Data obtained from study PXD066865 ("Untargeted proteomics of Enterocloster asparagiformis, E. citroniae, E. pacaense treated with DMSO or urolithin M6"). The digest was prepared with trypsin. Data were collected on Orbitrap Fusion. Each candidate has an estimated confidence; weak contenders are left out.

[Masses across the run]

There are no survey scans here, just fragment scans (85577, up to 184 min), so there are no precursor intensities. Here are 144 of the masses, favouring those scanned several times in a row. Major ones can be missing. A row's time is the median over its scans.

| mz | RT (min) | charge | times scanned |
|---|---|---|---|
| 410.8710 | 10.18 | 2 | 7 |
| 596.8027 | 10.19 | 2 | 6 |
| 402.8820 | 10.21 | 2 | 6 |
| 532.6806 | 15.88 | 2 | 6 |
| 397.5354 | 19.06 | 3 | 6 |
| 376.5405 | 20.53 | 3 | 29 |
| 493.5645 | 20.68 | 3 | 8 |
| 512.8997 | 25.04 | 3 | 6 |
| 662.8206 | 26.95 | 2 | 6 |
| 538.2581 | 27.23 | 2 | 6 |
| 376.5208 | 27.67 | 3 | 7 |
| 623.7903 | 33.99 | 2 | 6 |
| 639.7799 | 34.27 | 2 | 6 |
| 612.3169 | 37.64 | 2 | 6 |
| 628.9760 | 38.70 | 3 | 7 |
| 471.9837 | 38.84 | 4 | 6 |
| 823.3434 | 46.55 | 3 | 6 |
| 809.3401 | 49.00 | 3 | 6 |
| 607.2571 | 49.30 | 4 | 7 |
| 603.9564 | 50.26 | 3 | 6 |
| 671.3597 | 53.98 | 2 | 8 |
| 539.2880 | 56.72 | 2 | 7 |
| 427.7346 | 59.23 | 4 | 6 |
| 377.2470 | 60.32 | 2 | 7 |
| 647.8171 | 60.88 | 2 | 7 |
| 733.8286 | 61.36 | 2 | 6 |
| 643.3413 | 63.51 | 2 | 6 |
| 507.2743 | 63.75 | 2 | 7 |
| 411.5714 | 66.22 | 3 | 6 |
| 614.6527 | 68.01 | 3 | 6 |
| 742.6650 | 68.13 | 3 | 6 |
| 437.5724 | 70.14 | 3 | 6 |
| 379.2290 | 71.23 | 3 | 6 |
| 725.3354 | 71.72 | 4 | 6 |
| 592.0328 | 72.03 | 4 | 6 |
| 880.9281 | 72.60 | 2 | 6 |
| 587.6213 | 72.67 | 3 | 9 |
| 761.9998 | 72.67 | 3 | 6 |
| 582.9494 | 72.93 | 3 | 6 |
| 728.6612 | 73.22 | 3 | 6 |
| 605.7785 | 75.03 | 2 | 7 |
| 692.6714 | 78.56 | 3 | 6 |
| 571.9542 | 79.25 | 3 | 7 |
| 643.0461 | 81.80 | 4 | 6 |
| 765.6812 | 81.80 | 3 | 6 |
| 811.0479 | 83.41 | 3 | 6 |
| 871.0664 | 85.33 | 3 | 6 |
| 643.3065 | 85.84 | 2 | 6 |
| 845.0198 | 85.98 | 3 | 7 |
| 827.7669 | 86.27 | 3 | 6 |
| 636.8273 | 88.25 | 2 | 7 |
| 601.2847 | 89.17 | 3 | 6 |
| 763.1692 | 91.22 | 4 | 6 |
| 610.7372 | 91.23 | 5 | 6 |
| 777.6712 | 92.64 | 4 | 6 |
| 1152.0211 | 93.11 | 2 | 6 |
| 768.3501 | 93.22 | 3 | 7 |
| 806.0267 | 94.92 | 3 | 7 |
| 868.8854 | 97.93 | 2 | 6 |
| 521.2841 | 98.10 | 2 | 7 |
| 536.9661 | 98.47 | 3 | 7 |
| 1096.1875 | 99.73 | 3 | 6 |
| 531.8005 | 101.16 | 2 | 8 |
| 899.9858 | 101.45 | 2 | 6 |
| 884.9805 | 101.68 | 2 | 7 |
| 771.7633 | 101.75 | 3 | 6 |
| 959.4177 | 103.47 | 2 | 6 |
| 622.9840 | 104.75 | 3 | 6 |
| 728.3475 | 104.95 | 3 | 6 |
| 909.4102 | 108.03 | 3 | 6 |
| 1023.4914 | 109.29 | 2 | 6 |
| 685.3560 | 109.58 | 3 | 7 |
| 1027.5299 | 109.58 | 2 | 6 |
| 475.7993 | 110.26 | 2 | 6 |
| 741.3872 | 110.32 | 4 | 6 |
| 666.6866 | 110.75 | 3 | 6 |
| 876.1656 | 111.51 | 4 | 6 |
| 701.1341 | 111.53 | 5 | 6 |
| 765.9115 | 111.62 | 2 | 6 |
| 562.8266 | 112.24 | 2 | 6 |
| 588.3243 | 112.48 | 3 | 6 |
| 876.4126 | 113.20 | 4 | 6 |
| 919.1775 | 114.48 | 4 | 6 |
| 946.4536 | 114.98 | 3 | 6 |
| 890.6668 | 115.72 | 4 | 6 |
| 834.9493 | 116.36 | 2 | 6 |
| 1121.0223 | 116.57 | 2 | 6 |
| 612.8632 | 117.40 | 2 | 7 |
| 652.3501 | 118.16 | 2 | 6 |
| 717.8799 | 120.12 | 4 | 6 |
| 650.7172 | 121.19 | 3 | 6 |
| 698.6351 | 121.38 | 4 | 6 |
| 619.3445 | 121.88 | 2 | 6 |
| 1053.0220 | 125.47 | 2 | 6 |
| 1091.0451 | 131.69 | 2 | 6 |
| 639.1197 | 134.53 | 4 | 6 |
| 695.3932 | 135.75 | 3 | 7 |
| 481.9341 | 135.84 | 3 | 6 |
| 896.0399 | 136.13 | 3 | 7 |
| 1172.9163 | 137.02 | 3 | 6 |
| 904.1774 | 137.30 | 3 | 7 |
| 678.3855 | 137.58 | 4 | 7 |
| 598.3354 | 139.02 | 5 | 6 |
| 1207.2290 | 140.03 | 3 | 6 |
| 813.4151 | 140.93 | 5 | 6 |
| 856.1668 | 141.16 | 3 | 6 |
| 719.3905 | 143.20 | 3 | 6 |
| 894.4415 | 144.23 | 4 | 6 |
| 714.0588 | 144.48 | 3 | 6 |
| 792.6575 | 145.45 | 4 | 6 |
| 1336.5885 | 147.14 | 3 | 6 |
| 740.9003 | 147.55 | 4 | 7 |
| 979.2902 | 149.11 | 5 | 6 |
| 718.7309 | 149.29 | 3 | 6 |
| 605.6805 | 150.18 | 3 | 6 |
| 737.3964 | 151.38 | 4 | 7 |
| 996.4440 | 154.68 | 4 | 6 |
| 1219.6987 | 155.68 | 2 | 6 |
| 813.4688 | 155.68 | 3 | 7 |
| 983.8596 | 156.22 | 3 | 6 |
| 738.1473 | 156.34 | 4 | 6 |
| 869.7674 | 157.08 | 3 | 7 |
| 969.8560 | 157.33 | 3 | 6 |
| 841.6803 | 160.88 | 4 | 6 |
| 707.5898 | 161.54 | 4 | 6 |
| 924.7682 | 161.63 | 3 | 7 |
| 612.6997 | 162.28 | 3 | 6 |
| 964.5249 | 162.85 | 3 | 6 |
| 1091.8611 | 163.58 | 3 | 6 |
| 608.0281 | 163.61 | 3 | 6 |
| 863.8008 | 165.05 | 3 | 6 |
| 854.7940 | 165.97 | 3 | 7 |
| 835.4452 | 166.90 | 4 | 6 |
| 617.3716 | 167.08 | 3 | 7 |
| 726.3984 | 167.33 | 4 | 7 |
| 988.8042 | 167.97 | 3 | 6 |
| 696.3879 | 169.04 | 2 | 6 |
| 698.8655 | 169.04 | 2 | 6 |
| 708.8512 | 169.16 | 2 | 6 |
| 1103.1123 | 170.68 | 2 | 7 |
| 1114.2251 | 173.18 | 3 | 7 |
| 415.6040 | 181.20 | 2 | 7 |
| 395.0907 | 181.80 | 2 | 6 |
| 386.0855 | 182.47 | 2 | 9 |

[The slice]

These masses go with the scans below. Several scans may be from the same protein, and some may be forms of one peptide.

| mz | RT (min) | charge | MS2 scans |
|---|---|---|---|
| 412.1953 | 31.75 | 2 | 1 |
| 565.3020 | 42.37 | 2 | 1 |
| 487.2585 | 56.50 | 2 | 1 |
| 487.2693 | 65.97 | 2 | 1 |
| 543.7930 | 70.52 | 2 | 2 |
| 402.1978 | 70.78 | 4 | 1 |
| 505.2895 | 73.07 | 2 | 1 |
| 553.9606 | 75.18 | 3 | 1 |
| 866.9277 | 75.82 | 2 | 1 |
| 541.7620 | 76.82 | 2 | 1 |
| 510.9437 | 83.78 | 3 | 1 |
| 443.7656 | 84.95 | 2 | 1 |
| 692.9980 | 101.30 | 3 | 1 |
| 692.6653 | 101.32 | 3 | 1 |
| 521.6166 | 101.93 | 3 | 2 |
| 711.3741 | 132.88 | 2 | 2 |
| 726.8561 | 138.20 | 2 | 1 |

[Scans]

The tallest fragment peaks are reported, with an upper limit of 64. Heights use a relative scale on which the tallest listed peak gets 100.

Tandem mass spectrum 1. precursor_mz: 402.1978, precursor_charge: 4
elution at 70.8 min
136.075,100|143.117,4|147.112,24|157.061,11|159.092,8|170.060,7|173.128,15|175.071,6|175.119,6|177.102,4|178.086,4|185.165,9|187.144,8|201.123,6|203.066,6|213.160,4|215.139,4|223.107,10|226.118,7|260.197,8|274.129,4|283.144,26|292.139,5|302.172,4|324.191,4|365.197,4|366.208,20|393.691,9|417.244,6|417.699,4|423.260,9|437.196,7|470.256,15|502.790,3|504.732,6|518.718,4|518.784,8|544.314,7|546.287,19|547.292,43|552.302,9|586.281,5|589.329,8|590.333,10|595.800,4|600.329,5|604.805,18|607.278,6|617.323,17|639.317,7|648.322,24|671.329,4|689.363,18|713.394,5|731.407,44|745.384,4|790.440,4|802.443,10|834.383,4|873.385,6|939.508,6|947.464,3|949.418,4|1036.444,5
Fragment annotation:
147.112 → y1
260.197 → y2
423.260 → y3
552.302 → y4
689.363 → y5
802.443 → y6
939.508 → y7
470.256 → y7++
518.784 → y8++
547.292 → y9++
365.197 → y9+++
604.805 → y10++
648.322 → y11++
595.800 → y10-H2O++
639.317 → y11-H2O++
283.144 → a2
175.071 → internal-SD-CO
203.066 → internal-SD
292.139 → internal-GPH
136.075 → Y immonium
Potential peptides:
  FYSDGPHIHEYLK | very high, 99%
From: Alpha,alpha-phosphotrehalase (treC, C0CXU9, [Clostridium] asparagiforme)

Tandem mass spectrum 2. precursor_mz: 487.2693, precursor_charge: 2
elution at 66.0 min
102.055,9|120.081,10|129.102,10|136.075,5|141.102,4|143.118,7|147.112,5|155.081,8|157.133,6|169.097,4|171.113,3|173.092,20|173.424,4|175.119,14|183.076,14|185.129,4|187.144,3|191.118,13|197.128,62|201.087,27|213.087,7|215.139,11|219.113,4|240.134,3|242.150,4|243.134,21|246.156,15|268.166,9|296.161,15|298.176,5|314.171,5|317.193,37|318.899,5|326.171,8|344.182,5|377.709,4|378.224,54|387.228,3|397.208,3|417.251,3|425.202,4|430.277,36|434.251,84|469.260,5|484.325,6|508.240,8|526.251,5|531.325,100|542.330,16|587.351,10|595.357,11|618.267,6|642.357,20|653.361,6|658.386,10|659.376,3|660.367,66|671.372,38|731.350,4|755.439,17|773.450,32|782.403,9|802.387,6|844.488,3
Fragment annotation:
175.119 → y1
246.156 → y2
317.193 → y3
430.277 → y4
531.325 → y5
660.367 → y6
773.450 → y7
387.228 → y7++
844.488 → y8
201.087 → b2
314.171 → b3
642.357 → y6-H2O
755.439 → y7-H2O
378.224 → y7-H2O++
183.076 → b2-H2O
296.161 → b3-H2O
425.202 → b4-H2O
526.251 → b5-H2O
102.055 → a1
173.092 → a2
157.133 → internal-AL-CO
185.129 → internal-AL
187.144 → internal-TL-CO
197.128 → internal-TL-H2O
215.139 → internal-TL
243.134 → internal-LE
326.171 → internal-LET-H2O
344.182 → internal-LET
Potential peptides:
  EALETLAAR | very high, 99%
From: Alpha,alpha-phosphotrehalase (treC, C0CXU9, [Clostridium] asparagiforme)

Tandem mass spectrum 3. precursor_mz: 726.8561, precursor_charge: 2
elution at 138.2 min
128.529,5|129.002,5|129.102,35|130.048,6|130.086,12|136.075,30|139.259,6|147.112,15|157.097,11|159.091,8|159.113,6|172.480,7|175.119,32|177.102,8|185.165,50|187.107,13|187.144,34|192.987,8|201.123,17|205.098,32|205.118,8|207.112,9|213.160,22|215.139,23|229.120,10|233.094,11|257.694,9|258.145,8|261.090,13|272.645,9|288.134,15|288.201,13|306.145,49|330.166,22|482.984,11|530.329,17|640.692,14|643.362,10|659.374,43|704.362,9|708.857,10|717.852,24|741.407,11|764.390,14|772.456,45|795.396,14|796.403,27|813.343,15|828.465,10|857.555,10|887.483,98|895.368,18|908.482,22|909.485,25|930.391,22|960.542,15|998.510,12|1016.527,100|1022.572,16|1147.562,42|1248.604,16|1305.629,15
Fragment annotation:
175.119 → y1
288.201 → y2
530.329 → y4
659.374 → y5
772.456 → y6
887.483 → y7
1016.527 → y8
1147.562 → y9
1248.604 → y10
1305.629 → y11
205.098 → b2
306.145 → b3
998.510 → y8-H2O
288.134 → b3-H2O
177.102 → a2
717.852 → precursor-H2O++
201.123 → internal-DL-CO
229.120 → internal-DL
233.094 → internal-TM
261.090 → internal-ME
Potential peptides:
  FGTMEDLEELIR | very high, 99%
From: Alpha,alpha-phosphotrehalase (treC, C0CXU9, [Clostridium] asparagiforme)

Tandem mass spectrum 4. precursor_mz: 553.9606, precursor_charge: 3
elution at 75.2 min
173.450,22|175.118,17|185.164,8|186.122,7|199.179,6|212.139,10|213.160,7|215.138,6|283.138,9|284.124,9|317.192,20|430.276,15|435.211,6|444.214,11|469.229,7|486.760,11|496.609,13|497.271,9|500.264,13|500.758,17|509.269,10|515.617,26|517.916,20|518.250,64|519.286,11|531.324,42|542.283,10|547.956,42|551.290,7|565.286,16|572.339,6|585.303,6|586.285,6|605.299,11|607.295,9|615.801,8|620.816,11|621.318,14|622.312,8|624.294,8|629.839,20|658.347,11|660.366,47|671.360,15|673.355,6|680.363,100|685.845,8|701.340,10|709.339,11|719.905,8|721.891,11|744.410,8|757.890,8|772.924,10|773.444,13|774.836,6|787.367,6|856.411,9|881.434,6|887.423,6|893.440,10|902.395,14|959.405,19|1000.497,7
Against scan 2, this peptide measures about 686.34 Da heavier. Shared peaks include that scan's y1, y3, y4, y5, y6 and y7. Moved by the same mass: that scan's b2 to 887.423 (b8 here), b3 to 1000.497 (b9 here).
Fragment annotation:
175.118 → y1
317.192 → y3
430.276 → y4
531.324 → y5
660.366 → y6
773.444 → y7
629.839 → y11++
680.363 → y12++
744.410 → y13++
496.609 → y13+++
772.924 → y14++
515.617 → y14+++
887.423 → b8
444.214 → b8++
1000.497 → b9
500.758 → b9++
615.801 → b11++
671.360 → y12-H2O++
283.138 → b3-H2O
284.124 → b3-NH3
435.211 → b8-H2O++
547.956 → precursor-H2O+++
186.122 → internal-GK
215.138 → internal-TL
Potential peptides:
  N[+0.9840]GKTEREALETLAAR | very high, 99%
From: Alpha,alpha-phosphotrehalase (treC, C0CXU9, [Clostridium] asparagiforme)

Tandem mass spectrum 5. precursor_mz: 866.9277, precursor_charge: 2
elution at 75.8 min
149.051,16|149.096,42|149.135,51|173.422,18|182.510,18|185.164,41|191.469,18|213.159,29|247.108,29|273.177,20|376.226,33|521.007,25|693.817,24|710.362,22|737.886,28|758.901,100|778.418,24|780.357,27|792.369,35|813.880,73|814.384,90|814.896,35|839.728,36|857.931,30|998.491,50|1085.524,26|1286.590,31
Fragment annotation:
778.418 → y8
998.491 → y10
1085.524 → y11
1286.590 → y13
213.159 → b2
376.226 → b3
185.164 → a2
857.931 → precursor-H2O++
Potential peptides:
  IVYASNSGYGASGPYVK | high, 90%
From: CaiB/BaiF CoA-transferase family protein (WMQ36_18090, A0ABV1DAT4, Enterocloster hominis)

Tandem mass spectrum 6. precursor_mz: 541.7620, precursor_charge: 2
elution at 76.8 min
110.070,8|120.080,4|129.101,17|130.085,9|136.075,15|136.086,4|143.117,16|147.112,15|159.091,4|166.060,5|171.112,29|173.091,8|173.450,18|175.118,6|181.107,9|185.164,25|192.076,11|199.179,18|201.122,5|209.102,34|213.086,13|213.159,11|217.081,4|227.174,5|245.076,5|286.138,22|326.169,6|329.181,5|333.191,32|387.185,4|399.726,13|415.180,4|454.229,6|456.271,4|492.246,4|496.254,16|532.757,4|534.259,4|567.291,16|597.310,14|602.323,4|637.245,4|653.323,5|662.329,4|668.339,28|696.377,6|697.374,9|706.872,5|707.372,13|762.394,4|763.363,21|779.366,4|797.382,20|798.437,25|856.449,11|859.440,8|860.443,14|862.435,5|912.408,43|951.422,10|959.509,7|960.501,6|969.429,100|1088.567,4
Fragment annotation:
147.112 → y1
333.191 → y2
496.254 → y3
567.291 → y4
668.339 → y5
797.382 → y6
912.408 → y7
969.429 → y8
171.112 → b2
286.138 → b3
415.180 → b4
129.101 → y1-H2O
130.085 → y1-NH3
779.366 → y6-H2O
951.422 → y8-H2O
143.117 → a2
387.185 → a4
532.757 → precursor-H2O++
173.091 → internal-TA
217.081 → internal-DE-CO
245.076 → internal-DE
136.075 → Y immonium
159.091 → W immonium
Potential peptides:
  LGDETAYWK | very high, 99%
From: Alpha,alpha-phosphotrehalase (treC, C0CXU9, [Clostridium] asparagiforme)

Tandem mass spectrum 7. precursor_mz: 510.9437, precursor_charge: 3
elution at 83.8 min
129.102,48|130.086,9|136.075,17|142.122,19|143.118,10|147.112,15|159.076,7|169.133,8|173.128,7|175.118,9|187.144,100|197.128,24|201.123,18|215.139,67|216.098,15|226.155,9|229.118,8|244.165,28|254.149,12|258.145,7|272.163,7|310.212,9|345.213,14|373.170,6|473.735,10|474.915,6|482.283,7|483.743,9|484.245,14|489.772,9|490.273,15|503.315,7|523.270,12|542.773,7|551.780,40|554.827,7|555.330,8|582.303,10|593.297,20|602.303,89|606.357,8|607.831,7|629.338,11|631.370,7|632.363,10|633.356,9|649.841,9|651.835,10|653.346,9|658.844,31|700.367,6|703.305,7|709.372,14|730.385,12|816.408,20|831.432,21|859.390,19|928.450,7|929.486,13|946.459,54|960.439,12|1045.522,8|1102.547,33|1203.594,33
Fragment annotation:
147.112 → y1
244.165 → y2
345.213 → y3
629.338 → y5
730.385 → y6
831.432 → y7
946.459 → y8
473.735 → y8++
1045.522 → y9
523.270 → y9++
1102.547 → y10
551.780 → y10++
1203.594 → y11
602.303 → y11++
658.844 → y12++
709.372 → y13++
215.139 → b2
129.102 → y1-H2O
130.086 → y1-NH3
226.155 → y2-H2O
928.450 → y8-H2O
542.773 → y10-H2O++
593.297 → y11-H2O++
649.841 → y12-H2O++
700.367 → y13-H2O++
197.128 → b2-H2O
310.212 → b3-H2O
187.144 → a2
159.076 → internal-TG
258.145 → internal-TGV
373.170 → internal-TGVD
Potential peptides:
  ITITGVDTTHFTPK | very high, 99%
From: ABC transporter, ATP-binding protein (CLOSTASPAR_02182, C0CYV5, [Clostridium] asparagiforme)

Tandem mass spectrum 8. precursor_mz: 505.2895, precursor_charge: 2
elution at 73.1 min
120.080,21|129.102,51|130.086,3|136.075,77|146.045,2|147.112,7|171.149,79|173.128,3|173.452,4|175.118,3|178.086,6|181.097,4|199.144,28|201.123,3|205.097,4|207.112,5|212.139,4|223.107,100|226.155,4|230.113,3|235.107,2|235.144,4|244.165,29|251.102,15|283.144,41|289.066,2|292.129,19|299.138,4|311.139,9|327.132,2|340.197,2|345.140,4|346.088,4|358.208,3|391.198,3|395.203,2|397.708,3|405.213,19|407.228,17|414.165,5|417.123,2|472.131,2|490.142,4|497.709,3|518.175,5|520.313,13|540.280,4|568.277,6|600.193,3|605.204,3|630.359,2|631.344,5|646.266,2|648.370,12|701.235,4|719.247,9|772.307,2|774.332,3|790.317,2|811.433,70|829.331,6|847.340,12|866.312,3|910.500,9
Fragment annotation:
147.112 → y1
244.165 → y2
407.228 → y3
520.313 → y4
648.370 → y5
811.433 → y6
910.500 → y7
199.144 → b2
129.102 → y1-H2O
130.086 → y1-NH3
226.155 → y2-H2O
631.344 → y5-NH3
397.708 → y6-NH3++
171.149 → a2
292.129 → internal-YQ
391.198 → internal-VYQ
405.213 → internal-YQI
568.277 → internal-YQIY
136.075 → Y immonium
Potential peptides:
  VVYQIYPK | very high, 99%
From: Alpha,alpha-phosphotrehalase (treC, C0CXU9, [Clostridium] asparagiforme)

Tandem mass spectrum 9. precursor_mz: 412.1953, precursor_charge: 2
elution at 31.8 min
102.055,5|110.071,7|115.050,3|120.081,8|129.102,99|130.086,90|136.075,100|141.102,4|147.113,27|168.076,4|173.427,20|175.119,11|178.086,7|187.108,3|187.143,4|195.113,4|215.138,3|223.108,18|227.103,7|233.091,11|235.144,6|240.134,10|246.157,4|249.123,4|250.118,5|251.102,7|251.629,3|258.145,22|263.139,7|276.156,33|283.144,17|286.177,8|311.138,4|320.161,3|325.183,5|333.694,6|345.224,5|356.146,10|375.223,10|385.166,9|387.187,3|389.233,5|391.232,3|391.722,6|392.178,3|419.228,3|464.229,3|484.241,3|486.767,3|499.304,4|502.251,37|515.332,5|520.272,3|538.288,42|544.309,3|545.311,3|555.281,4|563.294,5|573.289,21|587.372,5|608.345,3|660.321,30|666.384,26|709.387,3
Fragment annotation:
147.113 → y1
276.156 → y2
502.251 → y4
251.629 → y4++
573.289 → y5
660.321 → y6
251.102 → b2
129.102 → y1-H2O
130.086 → y1-NH3
258.145 → y2-H2O
387.187 → y3-H2O
484.241 → y4-H2O
555.281 → y5-H2O
233.091 → b2-H2O
223.108 → a2
227.103 → internal-PE
356.146 → internal-PEE
102.055 → E immonium
136.075 → Y immonium
Potential peptides:
  YSAPEEK | high, 90%
From: Alpha,alpha-phosphotrehalase (treC, C0CXU9, [Clostridium] asparagiforme)

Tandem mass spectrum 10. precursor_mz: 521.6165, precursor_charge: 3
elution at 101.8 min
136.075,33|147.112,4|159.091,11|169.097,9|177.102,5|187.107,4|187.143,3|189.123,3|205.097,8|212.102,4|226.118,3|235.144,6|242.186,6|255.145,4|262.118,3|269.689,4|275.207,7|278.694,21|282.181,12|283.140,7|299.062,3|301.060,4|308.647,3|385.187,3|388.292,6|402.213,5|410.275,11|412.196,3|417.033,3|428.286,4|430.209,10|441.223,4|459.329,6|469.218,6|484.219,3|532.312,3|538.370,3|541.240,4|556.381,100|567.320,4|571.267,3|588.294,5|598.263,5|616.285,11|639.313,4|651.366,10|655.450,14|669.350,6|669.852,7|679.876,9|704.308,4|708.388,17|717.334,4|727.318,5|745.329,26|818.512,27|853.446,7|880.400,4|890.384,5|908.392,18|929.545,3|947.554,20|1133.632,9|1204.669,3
Fragment annotation:
147.112 → y1
275.207 → y2
388.292 → y3
459.329 → y4
556.381 → y5
278.694 → y5++
655.450 → y6
818.512 → y7
947.554 → y8
1133.632 → y9
567.320 → y9++
1204.669 → y10
651.366 → y11++
679.876 → y12++
708.388 → y13++
205.097 → b2
262.118 → b3
430.209 → b5
616.285 → b6
745.329 → b7
908.392 → b8
929.545 → y8-H2O
412.196 → b5-H2O
727.318 → b7-H2O
890.384 → b8-H2O
177.102 → a2
402.213 → a5
588.294 → a6
717.334 → a7
880.400 → a8
169.097 → internal-PA
212.102 → internal-GGP
226.118 → internal-GPA
242.186 → internal-LK
282.181 → internal-PAL
283.140 → internal-GGPA
410.275 → internal-PALK
484.219 → internal-PAWE
136.075 → Y immonium
159.091 → W immonium
Potential peptides:
  FGGPAWEYVPALKK | very high, 99%
From: Alpha,alpha-phosphotrehalase (treC, C0CXU9, [Clostridium] asparagiforme)

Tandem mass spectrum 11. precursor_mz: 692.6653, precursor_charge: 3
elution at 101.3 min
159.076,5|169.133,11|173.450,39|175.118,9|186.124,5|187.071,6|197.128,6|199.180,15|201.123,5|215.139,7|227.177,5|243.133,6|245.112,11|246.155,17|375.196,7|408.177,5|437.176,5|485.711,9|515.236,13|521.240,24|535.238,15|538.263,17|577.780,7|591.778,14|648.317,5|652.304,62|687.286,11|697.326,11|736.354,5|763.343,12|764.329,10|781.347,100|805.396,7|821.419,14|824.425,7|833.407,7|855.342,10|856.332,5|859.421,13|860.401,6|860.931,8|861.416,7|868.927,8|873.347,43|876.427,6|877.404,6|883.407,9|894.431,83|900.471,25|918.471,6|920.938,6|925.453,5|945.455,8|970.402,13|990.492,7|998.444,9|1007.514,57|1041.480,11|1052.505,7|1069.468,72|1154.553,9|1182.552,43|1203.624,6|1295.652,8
Fragment annotation:
175.118 → y1
246.155 → y2
375.196 → y3
538.263 → y4
652.304 → y5
781.347 → y6
894.431 → y7
1007.514 → y8
1203.624 → y10
859.421 → y14++
945.455 → y16++
187.071 → b2
873.347 → b8
437.176 → b8++
970.402 → b9
485.711 → b9++
1069.468 → b10
535.238 → b10++
1182.552 → b11
591.778 → b11++
1295.652 → b12
648.317 → b12++
521.240 → y4-NH3
763.343 → y6-H2O
764.329 → y6-NH3
876.427 → y7-H2O
877.404 → y7-NH3
990.492 → y8-NH3
855.342 → b8-H2O
856.332 → b8-NH3
159.076 → a2
1041.480 → a10
1154.553 → a11
169.133 → internal-PV-CO
197.128 → internal-PV
199.180 → internal-LL-CO
215.139 → internal-LE-CO
227.177 → internal-LL
243.133 → internal-LE
515.236 → internal-GDWR
Potential peptides:
  ADGDWRGDPVLLENYEAR | very high, 99%
From: Alpha,alpha-phosphotrehalase (treC, C0CXU9, [Clostridium] asparagiforme)

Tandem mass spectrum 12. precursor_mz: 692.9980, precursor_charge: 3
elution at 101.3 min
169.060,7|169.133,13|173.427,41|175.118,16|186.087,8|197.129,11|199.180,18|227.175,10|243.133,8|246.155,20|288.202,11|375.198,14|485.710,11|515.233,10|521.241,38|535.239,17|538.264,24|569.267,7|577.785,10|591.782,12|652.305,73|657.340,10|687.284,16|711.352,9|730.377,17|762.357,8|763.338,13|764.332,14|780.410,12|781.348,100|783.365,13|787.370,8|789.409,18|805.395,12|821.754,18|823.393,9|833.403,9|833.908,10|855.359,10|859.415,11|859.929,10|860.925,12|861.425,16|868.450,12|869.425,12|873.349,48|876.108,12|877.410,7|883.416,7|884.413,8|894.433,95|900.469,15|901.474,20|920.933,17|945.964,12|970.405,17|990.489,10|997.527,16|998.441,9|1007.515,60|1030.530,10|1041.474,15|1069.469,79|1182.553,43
Fragment annotation:
175.118 → y1
246.155 → y2
375.198 → y3
538.264 → y4
652.305 → y5
781.348 → y6
894.433 → y7
1007.515 → y8
873.349 → b8
970.405 → b9
1069.469 → b10
535.239 → b10++
1182.553 → b11
591.782 → b11++
763.338 → y6-H2O
877.410 → y7-NH3
990.489 → y8-NH3
169.060 → b2-H2O
1041.474 → a10
169.133 → internal-PV-CO
197.129 → internal-PV
199.180 → internal-LL-CO
227.175 → internal-LL
243.133 → internal-LE
515.233 → internal-GDWR
Potential peptides:
  ADGDWRGDPVLLENYEAR selected as M+1 | very high, 99%
From: Alpha,alpha-phosphotrehalase (treC, C0CXU9, [Clostridium] asparagiforme)

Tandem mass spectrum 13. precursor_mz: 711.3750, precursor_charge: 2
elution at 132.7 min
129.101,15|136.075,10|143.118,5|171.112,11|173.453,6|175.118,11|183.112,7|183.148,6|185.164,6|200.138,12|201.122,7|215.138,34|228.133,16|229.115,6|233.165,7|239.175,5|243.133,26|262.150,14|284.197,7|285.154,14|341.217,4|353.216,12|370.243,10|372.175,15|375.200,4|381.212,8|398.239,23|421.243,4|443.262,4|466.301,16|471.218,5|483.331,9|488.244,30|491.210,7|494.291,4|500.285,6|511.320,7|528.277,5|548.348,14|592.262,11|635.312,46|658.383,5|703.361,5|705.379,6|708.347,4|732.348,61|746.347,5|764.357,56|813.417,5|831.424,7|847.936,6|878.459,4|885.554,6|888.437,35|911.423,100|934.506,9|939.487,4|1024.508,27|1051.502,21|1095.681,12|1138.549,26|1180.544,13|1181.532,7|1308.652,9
Fragment annotation:
175.118 → y1
262.150 → y2
488.244 → y4
635.312 → y5
764.357 → y6
911.423 → y7
1024.508 → y8
1138.549 → y9
1308.652 → y11
171.112 → b2
284.197 → b3
398.239 → b4
511.320 → b5
658.383 → b6
934.506 → b8
471.218 → y4-NH3
746.347 → y6-H2O
381.212 → b4-NH3
494.291 → b5-NH3
143.118 → a2
370.243 → a4
483.331 → a5
200.138 → internal-LN-CO
228.133 → internal-LN
285.154 → internal-GLN
341.217 → internal-LNL
375.200 → internal-NLF
Potential peptides:
  IGLNLFEFPESR | very high, 99%
From: PPC domain-containing DNA-binding protein (WMQ36_10820, A0ABV1D4X8, Enterocloster hominis)

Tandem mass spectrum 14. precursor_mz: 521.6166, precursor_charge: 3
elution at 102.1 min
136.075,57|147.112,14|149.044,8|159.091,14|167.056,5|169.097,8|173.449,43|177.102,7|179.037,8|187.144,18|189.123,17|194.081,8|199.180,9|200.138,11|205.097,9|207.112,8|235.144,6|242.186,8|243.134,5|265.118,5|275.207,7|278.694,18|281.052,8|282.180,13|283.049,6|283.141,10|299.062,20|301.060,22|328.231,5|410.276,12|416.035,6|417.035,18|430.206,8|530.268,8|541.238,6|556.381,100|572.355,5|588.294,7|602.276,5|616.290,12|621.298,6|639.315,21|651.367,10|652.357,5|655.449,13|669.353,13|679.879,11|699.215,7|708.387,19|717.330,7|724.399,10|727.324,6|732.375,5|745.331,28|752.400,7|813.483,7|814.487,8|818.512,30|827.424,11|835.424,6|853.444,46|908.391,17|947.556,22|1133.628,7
The same precursor as scan 10 and at about the same time. Shared peaks include scan 10's y5++, y6, y7, y8, y9, y11++, y12++ and y13++.
Fragment annotation:
147.112 → y1
275.207 → y2
556.381 → y5
278.694 → y5++
655.449 → y6
328.231 → y6++
818.512 → y7
947.556 → y8
1133.628 → y9
651.367 → y11++
679.879 → y12++
708.387 → y13++
205.097 → b2
430.206 → b5
616.290 → b6
745.331 → b7
908.391 → b8
727.324 → b7-H2O
177.102 → a2
588.294 → a6
717.330 → a7
169.097 → internal-PA
242.186 → internal-LK
282.180 → internal-PAL
283.141 → internal-GGPA
410.276 → internal-PALK
136.075 → Y immonium
159.091 → W immonium
Potential peptides:
  FGGPAWEYVPALKK | very high, 99%
From: Alpha,alpha-phosphotrehalase (treC, C0CXU9, [Clostridium] asparagiforme)

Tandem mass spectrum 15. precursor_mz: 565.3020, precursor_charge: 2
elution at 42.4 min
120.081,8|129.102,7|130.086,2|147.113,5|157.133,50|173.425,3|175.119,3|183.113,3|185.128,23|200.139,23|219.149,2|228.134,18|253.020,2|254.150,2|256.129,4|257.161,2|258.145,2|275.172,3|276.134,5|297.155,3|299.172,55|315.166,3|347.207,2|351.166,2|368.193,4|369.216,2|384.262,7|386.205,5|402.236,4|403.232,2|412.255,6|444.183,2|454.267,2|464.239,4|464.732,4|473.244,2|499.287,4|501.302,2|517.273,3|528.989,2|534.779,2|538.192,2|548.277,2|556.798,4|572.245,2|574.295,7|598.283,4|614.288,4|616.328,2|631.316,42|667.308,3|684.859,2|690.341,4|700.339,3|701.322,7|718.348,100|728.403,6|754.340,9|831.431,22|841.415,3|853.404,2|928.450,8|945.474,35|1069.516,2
Fragment annotation:
147.113 → y1
275.172 → y2
403.232 → y3
517.273 → y4
574.295 → y5
631.316 → y6
718.348 → y7
831.431 → y8
945.474 → y9
473.244 → y9++
185.128 → b2
299.172 → b3
412.255 → b4
499.287 → b5
129.102 → y1-H2O
130.086 → y1-NH3
257.161 → y2-H2O
258.145 → y2-NH3
386.205 → y3-NH3
614.288 → y6-NH3
700.339 → y7-H2O
701.322 → y7-NH3
351.166 → y7-NH3++
928.450 → y9-NH3
464.239 → y9-H2O++
464.732 → y9-NH3++
157.133 → a2
384.262 → a4
200.139 → internal-IN-CO
228.134 → internal-IN
297.155 → internal-NLS-H2O
315.166 → internal-NLS
Potential peptides:
  AINLSGGNQQK | very high, 99%
From: ABC transporter, ATP-binding protein (CLOSTASPAR_02182, C0CYV5, [Clostridium] asparagiforme)

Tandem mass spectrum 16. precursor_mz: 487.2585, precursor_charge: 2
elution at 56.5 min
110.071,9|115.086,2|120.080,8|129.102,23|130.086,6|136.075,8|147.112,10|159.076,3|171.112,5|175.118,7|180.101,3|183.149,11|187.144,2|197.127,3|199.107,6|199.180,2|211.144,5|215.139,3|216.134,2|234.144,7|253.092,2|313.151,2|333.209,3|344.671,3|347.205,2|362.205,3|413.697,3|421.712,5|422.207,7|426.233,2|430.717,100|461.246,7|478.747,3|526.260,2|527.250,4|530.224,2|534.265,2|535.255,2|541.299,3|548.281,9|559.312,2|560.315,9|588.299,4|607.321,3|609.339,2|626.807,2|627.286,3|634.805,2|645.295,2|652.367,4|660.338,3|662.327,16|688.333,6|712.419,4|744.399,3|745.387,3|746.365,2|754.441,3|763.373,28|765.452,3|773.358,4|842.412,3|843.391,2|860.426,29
Fragment annotation:
147.112 → y1
234.144 → y2
362.205 → y3
548.281 → y4
662.327 → y5
763.373 → y6
860.426 → y7
430.717 → y7++
211.144 → b2
426.233 → b4
129.102 → y1-H2O
130.086 → y1-NH3
216.134 → y2-H2O
645.295 → y5-NH3
842.412 → y7-H2O
843.391 → y7-NH3
421.712 → y7-H2O++
422.207 → y7-NH3++
183.149 → a2
478.747 → precursor-NH3++
171.112 → internal-PT-CO
199.107 → internal-PT
313.151 → internal-PTN
627.286 → internal-PTNWQ
Potential peptides:
  IPTNWQSK | very high, 99%
From: Alpha,alpha-phosphotrehalase (treC, C0CXU9, [Clostridium] asparagiforme)
Probably co-isolated: KLSPDM[+15.9949]PLVTGQR, 3+, precursor 486.60. Ions: y1 175.118, y4 461.246, b5 541.299, y5 560.315, b6 688.333

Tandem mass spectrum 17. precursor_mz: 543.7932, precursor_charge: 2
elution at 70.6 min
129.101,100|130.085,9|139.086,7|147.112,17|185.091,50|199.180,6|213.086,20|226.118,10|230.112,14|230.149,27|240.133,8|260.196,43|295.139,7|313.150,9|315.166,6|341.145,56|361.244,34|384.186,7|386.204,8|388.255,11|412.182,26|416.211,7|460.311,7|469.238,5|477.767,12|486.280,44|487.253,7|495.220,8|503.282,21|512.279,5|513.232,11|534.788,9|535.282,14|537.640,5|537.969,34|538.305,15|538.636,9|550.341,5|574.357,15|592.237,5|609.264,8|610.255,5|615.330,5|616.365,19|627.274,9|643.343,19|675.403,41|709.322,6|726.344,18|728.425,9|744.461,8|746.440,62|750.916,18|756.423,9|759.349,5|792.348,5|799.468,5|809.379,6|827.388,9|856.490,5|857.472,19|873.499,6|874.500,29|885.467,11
Fragment annotation:
147.112 → y1
260.196 → y2
388.255 → y3
503.282 → y4
616.365 → y5
827.388 → b8
129.101 → y1-H2O
130.085 → y1-NH3
809.379 → b8-H2O
534.788 → precursor-H2O++
535.282 → precursor-NH3++
Potential peptides:
  EGGQVLDQLK | high, 85%
From: SDR family oxidoreductase (WMQ36_30320, A0ABV1DFY3, Enterocloster hominis)

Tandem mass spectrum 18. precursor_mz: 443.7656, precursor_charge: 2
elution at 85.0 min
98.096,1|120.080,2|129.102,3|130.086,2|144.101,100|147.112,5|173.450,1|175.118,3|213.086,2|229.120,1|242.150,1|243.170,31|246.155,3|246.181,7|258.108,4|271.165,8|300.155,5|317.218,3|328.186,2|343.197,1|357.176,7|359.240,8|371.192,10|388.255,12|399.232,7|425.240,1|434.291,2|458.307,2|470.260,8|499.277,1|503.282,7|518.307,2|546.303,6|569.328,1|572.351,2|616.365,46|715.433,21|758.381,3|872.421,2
Fragment annotation:
147.112 → y1
246.181 → y2
317.218 → y3
388.255 → y4
503.282 → y5
499.277 → b4
129.102 → y1-H2O
130.086 → y1-NH3
Potential peptides:
  ARRDAAVK | high, 90%
From: SDR family oxidoreductase (WMQ36_30320, A0ABV1DFY3, Enterocloster hominis)

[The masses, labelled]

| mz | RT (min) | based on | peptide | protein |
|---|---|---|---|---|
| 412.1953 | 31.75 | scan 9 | YSAPEEK | treC |
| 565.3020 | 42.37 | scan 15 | AINLSGGNQQK | ABC transporter, ATP-binding protein (C0CYV5) |
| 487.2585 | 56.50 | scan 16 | IPTNWQSK | treC |
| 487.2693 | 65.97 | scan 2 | EALETLAAR | treC |
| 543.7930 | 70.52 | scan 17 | EGGQVLDQLK | SDR family oxidoreductase (A0ABV1DFY3) |
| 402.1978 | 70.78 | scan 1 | FYSDGPHIHEYLK | treC |
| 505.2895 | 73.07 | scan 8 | VVYQIYPK | treC |
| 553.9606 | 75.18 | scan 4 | N[+0.9840]GKTEREALETLAAR | treC |
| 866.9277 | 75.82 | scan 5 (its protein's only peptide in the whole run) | IVYASNSGYGASGPYVK | CaiB/BaiF CoA-transferase family protein (A0ABV1DAT4) (rests on one peptide) |
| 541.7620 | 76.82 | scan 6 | LGDETAYWK | treC |
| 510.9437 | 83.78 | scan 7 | ITITGVDTTHFTPK | ABC transporter, ATP-binding protein (C0CYV5) |
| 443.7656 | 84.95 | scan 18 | ARRDAAVK | SDR family oxidoreductase (A0ABV1DFY3) |
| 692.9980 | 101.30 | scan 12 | ADGDWRGDPVLLENYEAR selected as M+1 | treC |
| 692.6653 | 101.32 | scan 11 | ADGDWRGDPVLLENYEAR | treC |
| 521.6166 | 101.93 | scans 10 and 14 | FGGPAWEYVPALKK | treC |
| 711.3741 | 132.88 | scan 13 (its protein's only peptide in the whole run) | IGLNLFEFPESR | PPC domain-containing DNA-binding protein (A0ABV1D4X8) (rests on one peptide) |
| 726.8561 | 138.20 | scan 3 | FGTMEDLEELIR | treC |

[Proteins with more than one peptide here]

- Scans 1, 2, 3, 4, 6, 8, 9, 10, 11, 12, 14 and 16: 10 peptides of Alpha,alpha-phosphotrehalase (treC, C0CXU9, [Clostridium] asparagiforme). These scans cover residues 8-15, 73-84, 133-154, 218-230, 258-264, 329-337, 390-404 and 511-528 of its 550 residues.
- Scans 7 and 15: 2 peptides of ABC transporter, ATP-binding protein (CLOSTASPAR_02182, C0CYV5, [Clostridium] asparagiforme). These scans cover residues 315-328 and 400-410 of its 503 residues.
- Scans 17 and 18: 2 peptides of SDR family oxidoreductase (WMQ36_30320, A0ABV1DFY3, Enterocloster hominis). These scans cover residues 47-56 and 209-216 of its 274 residues.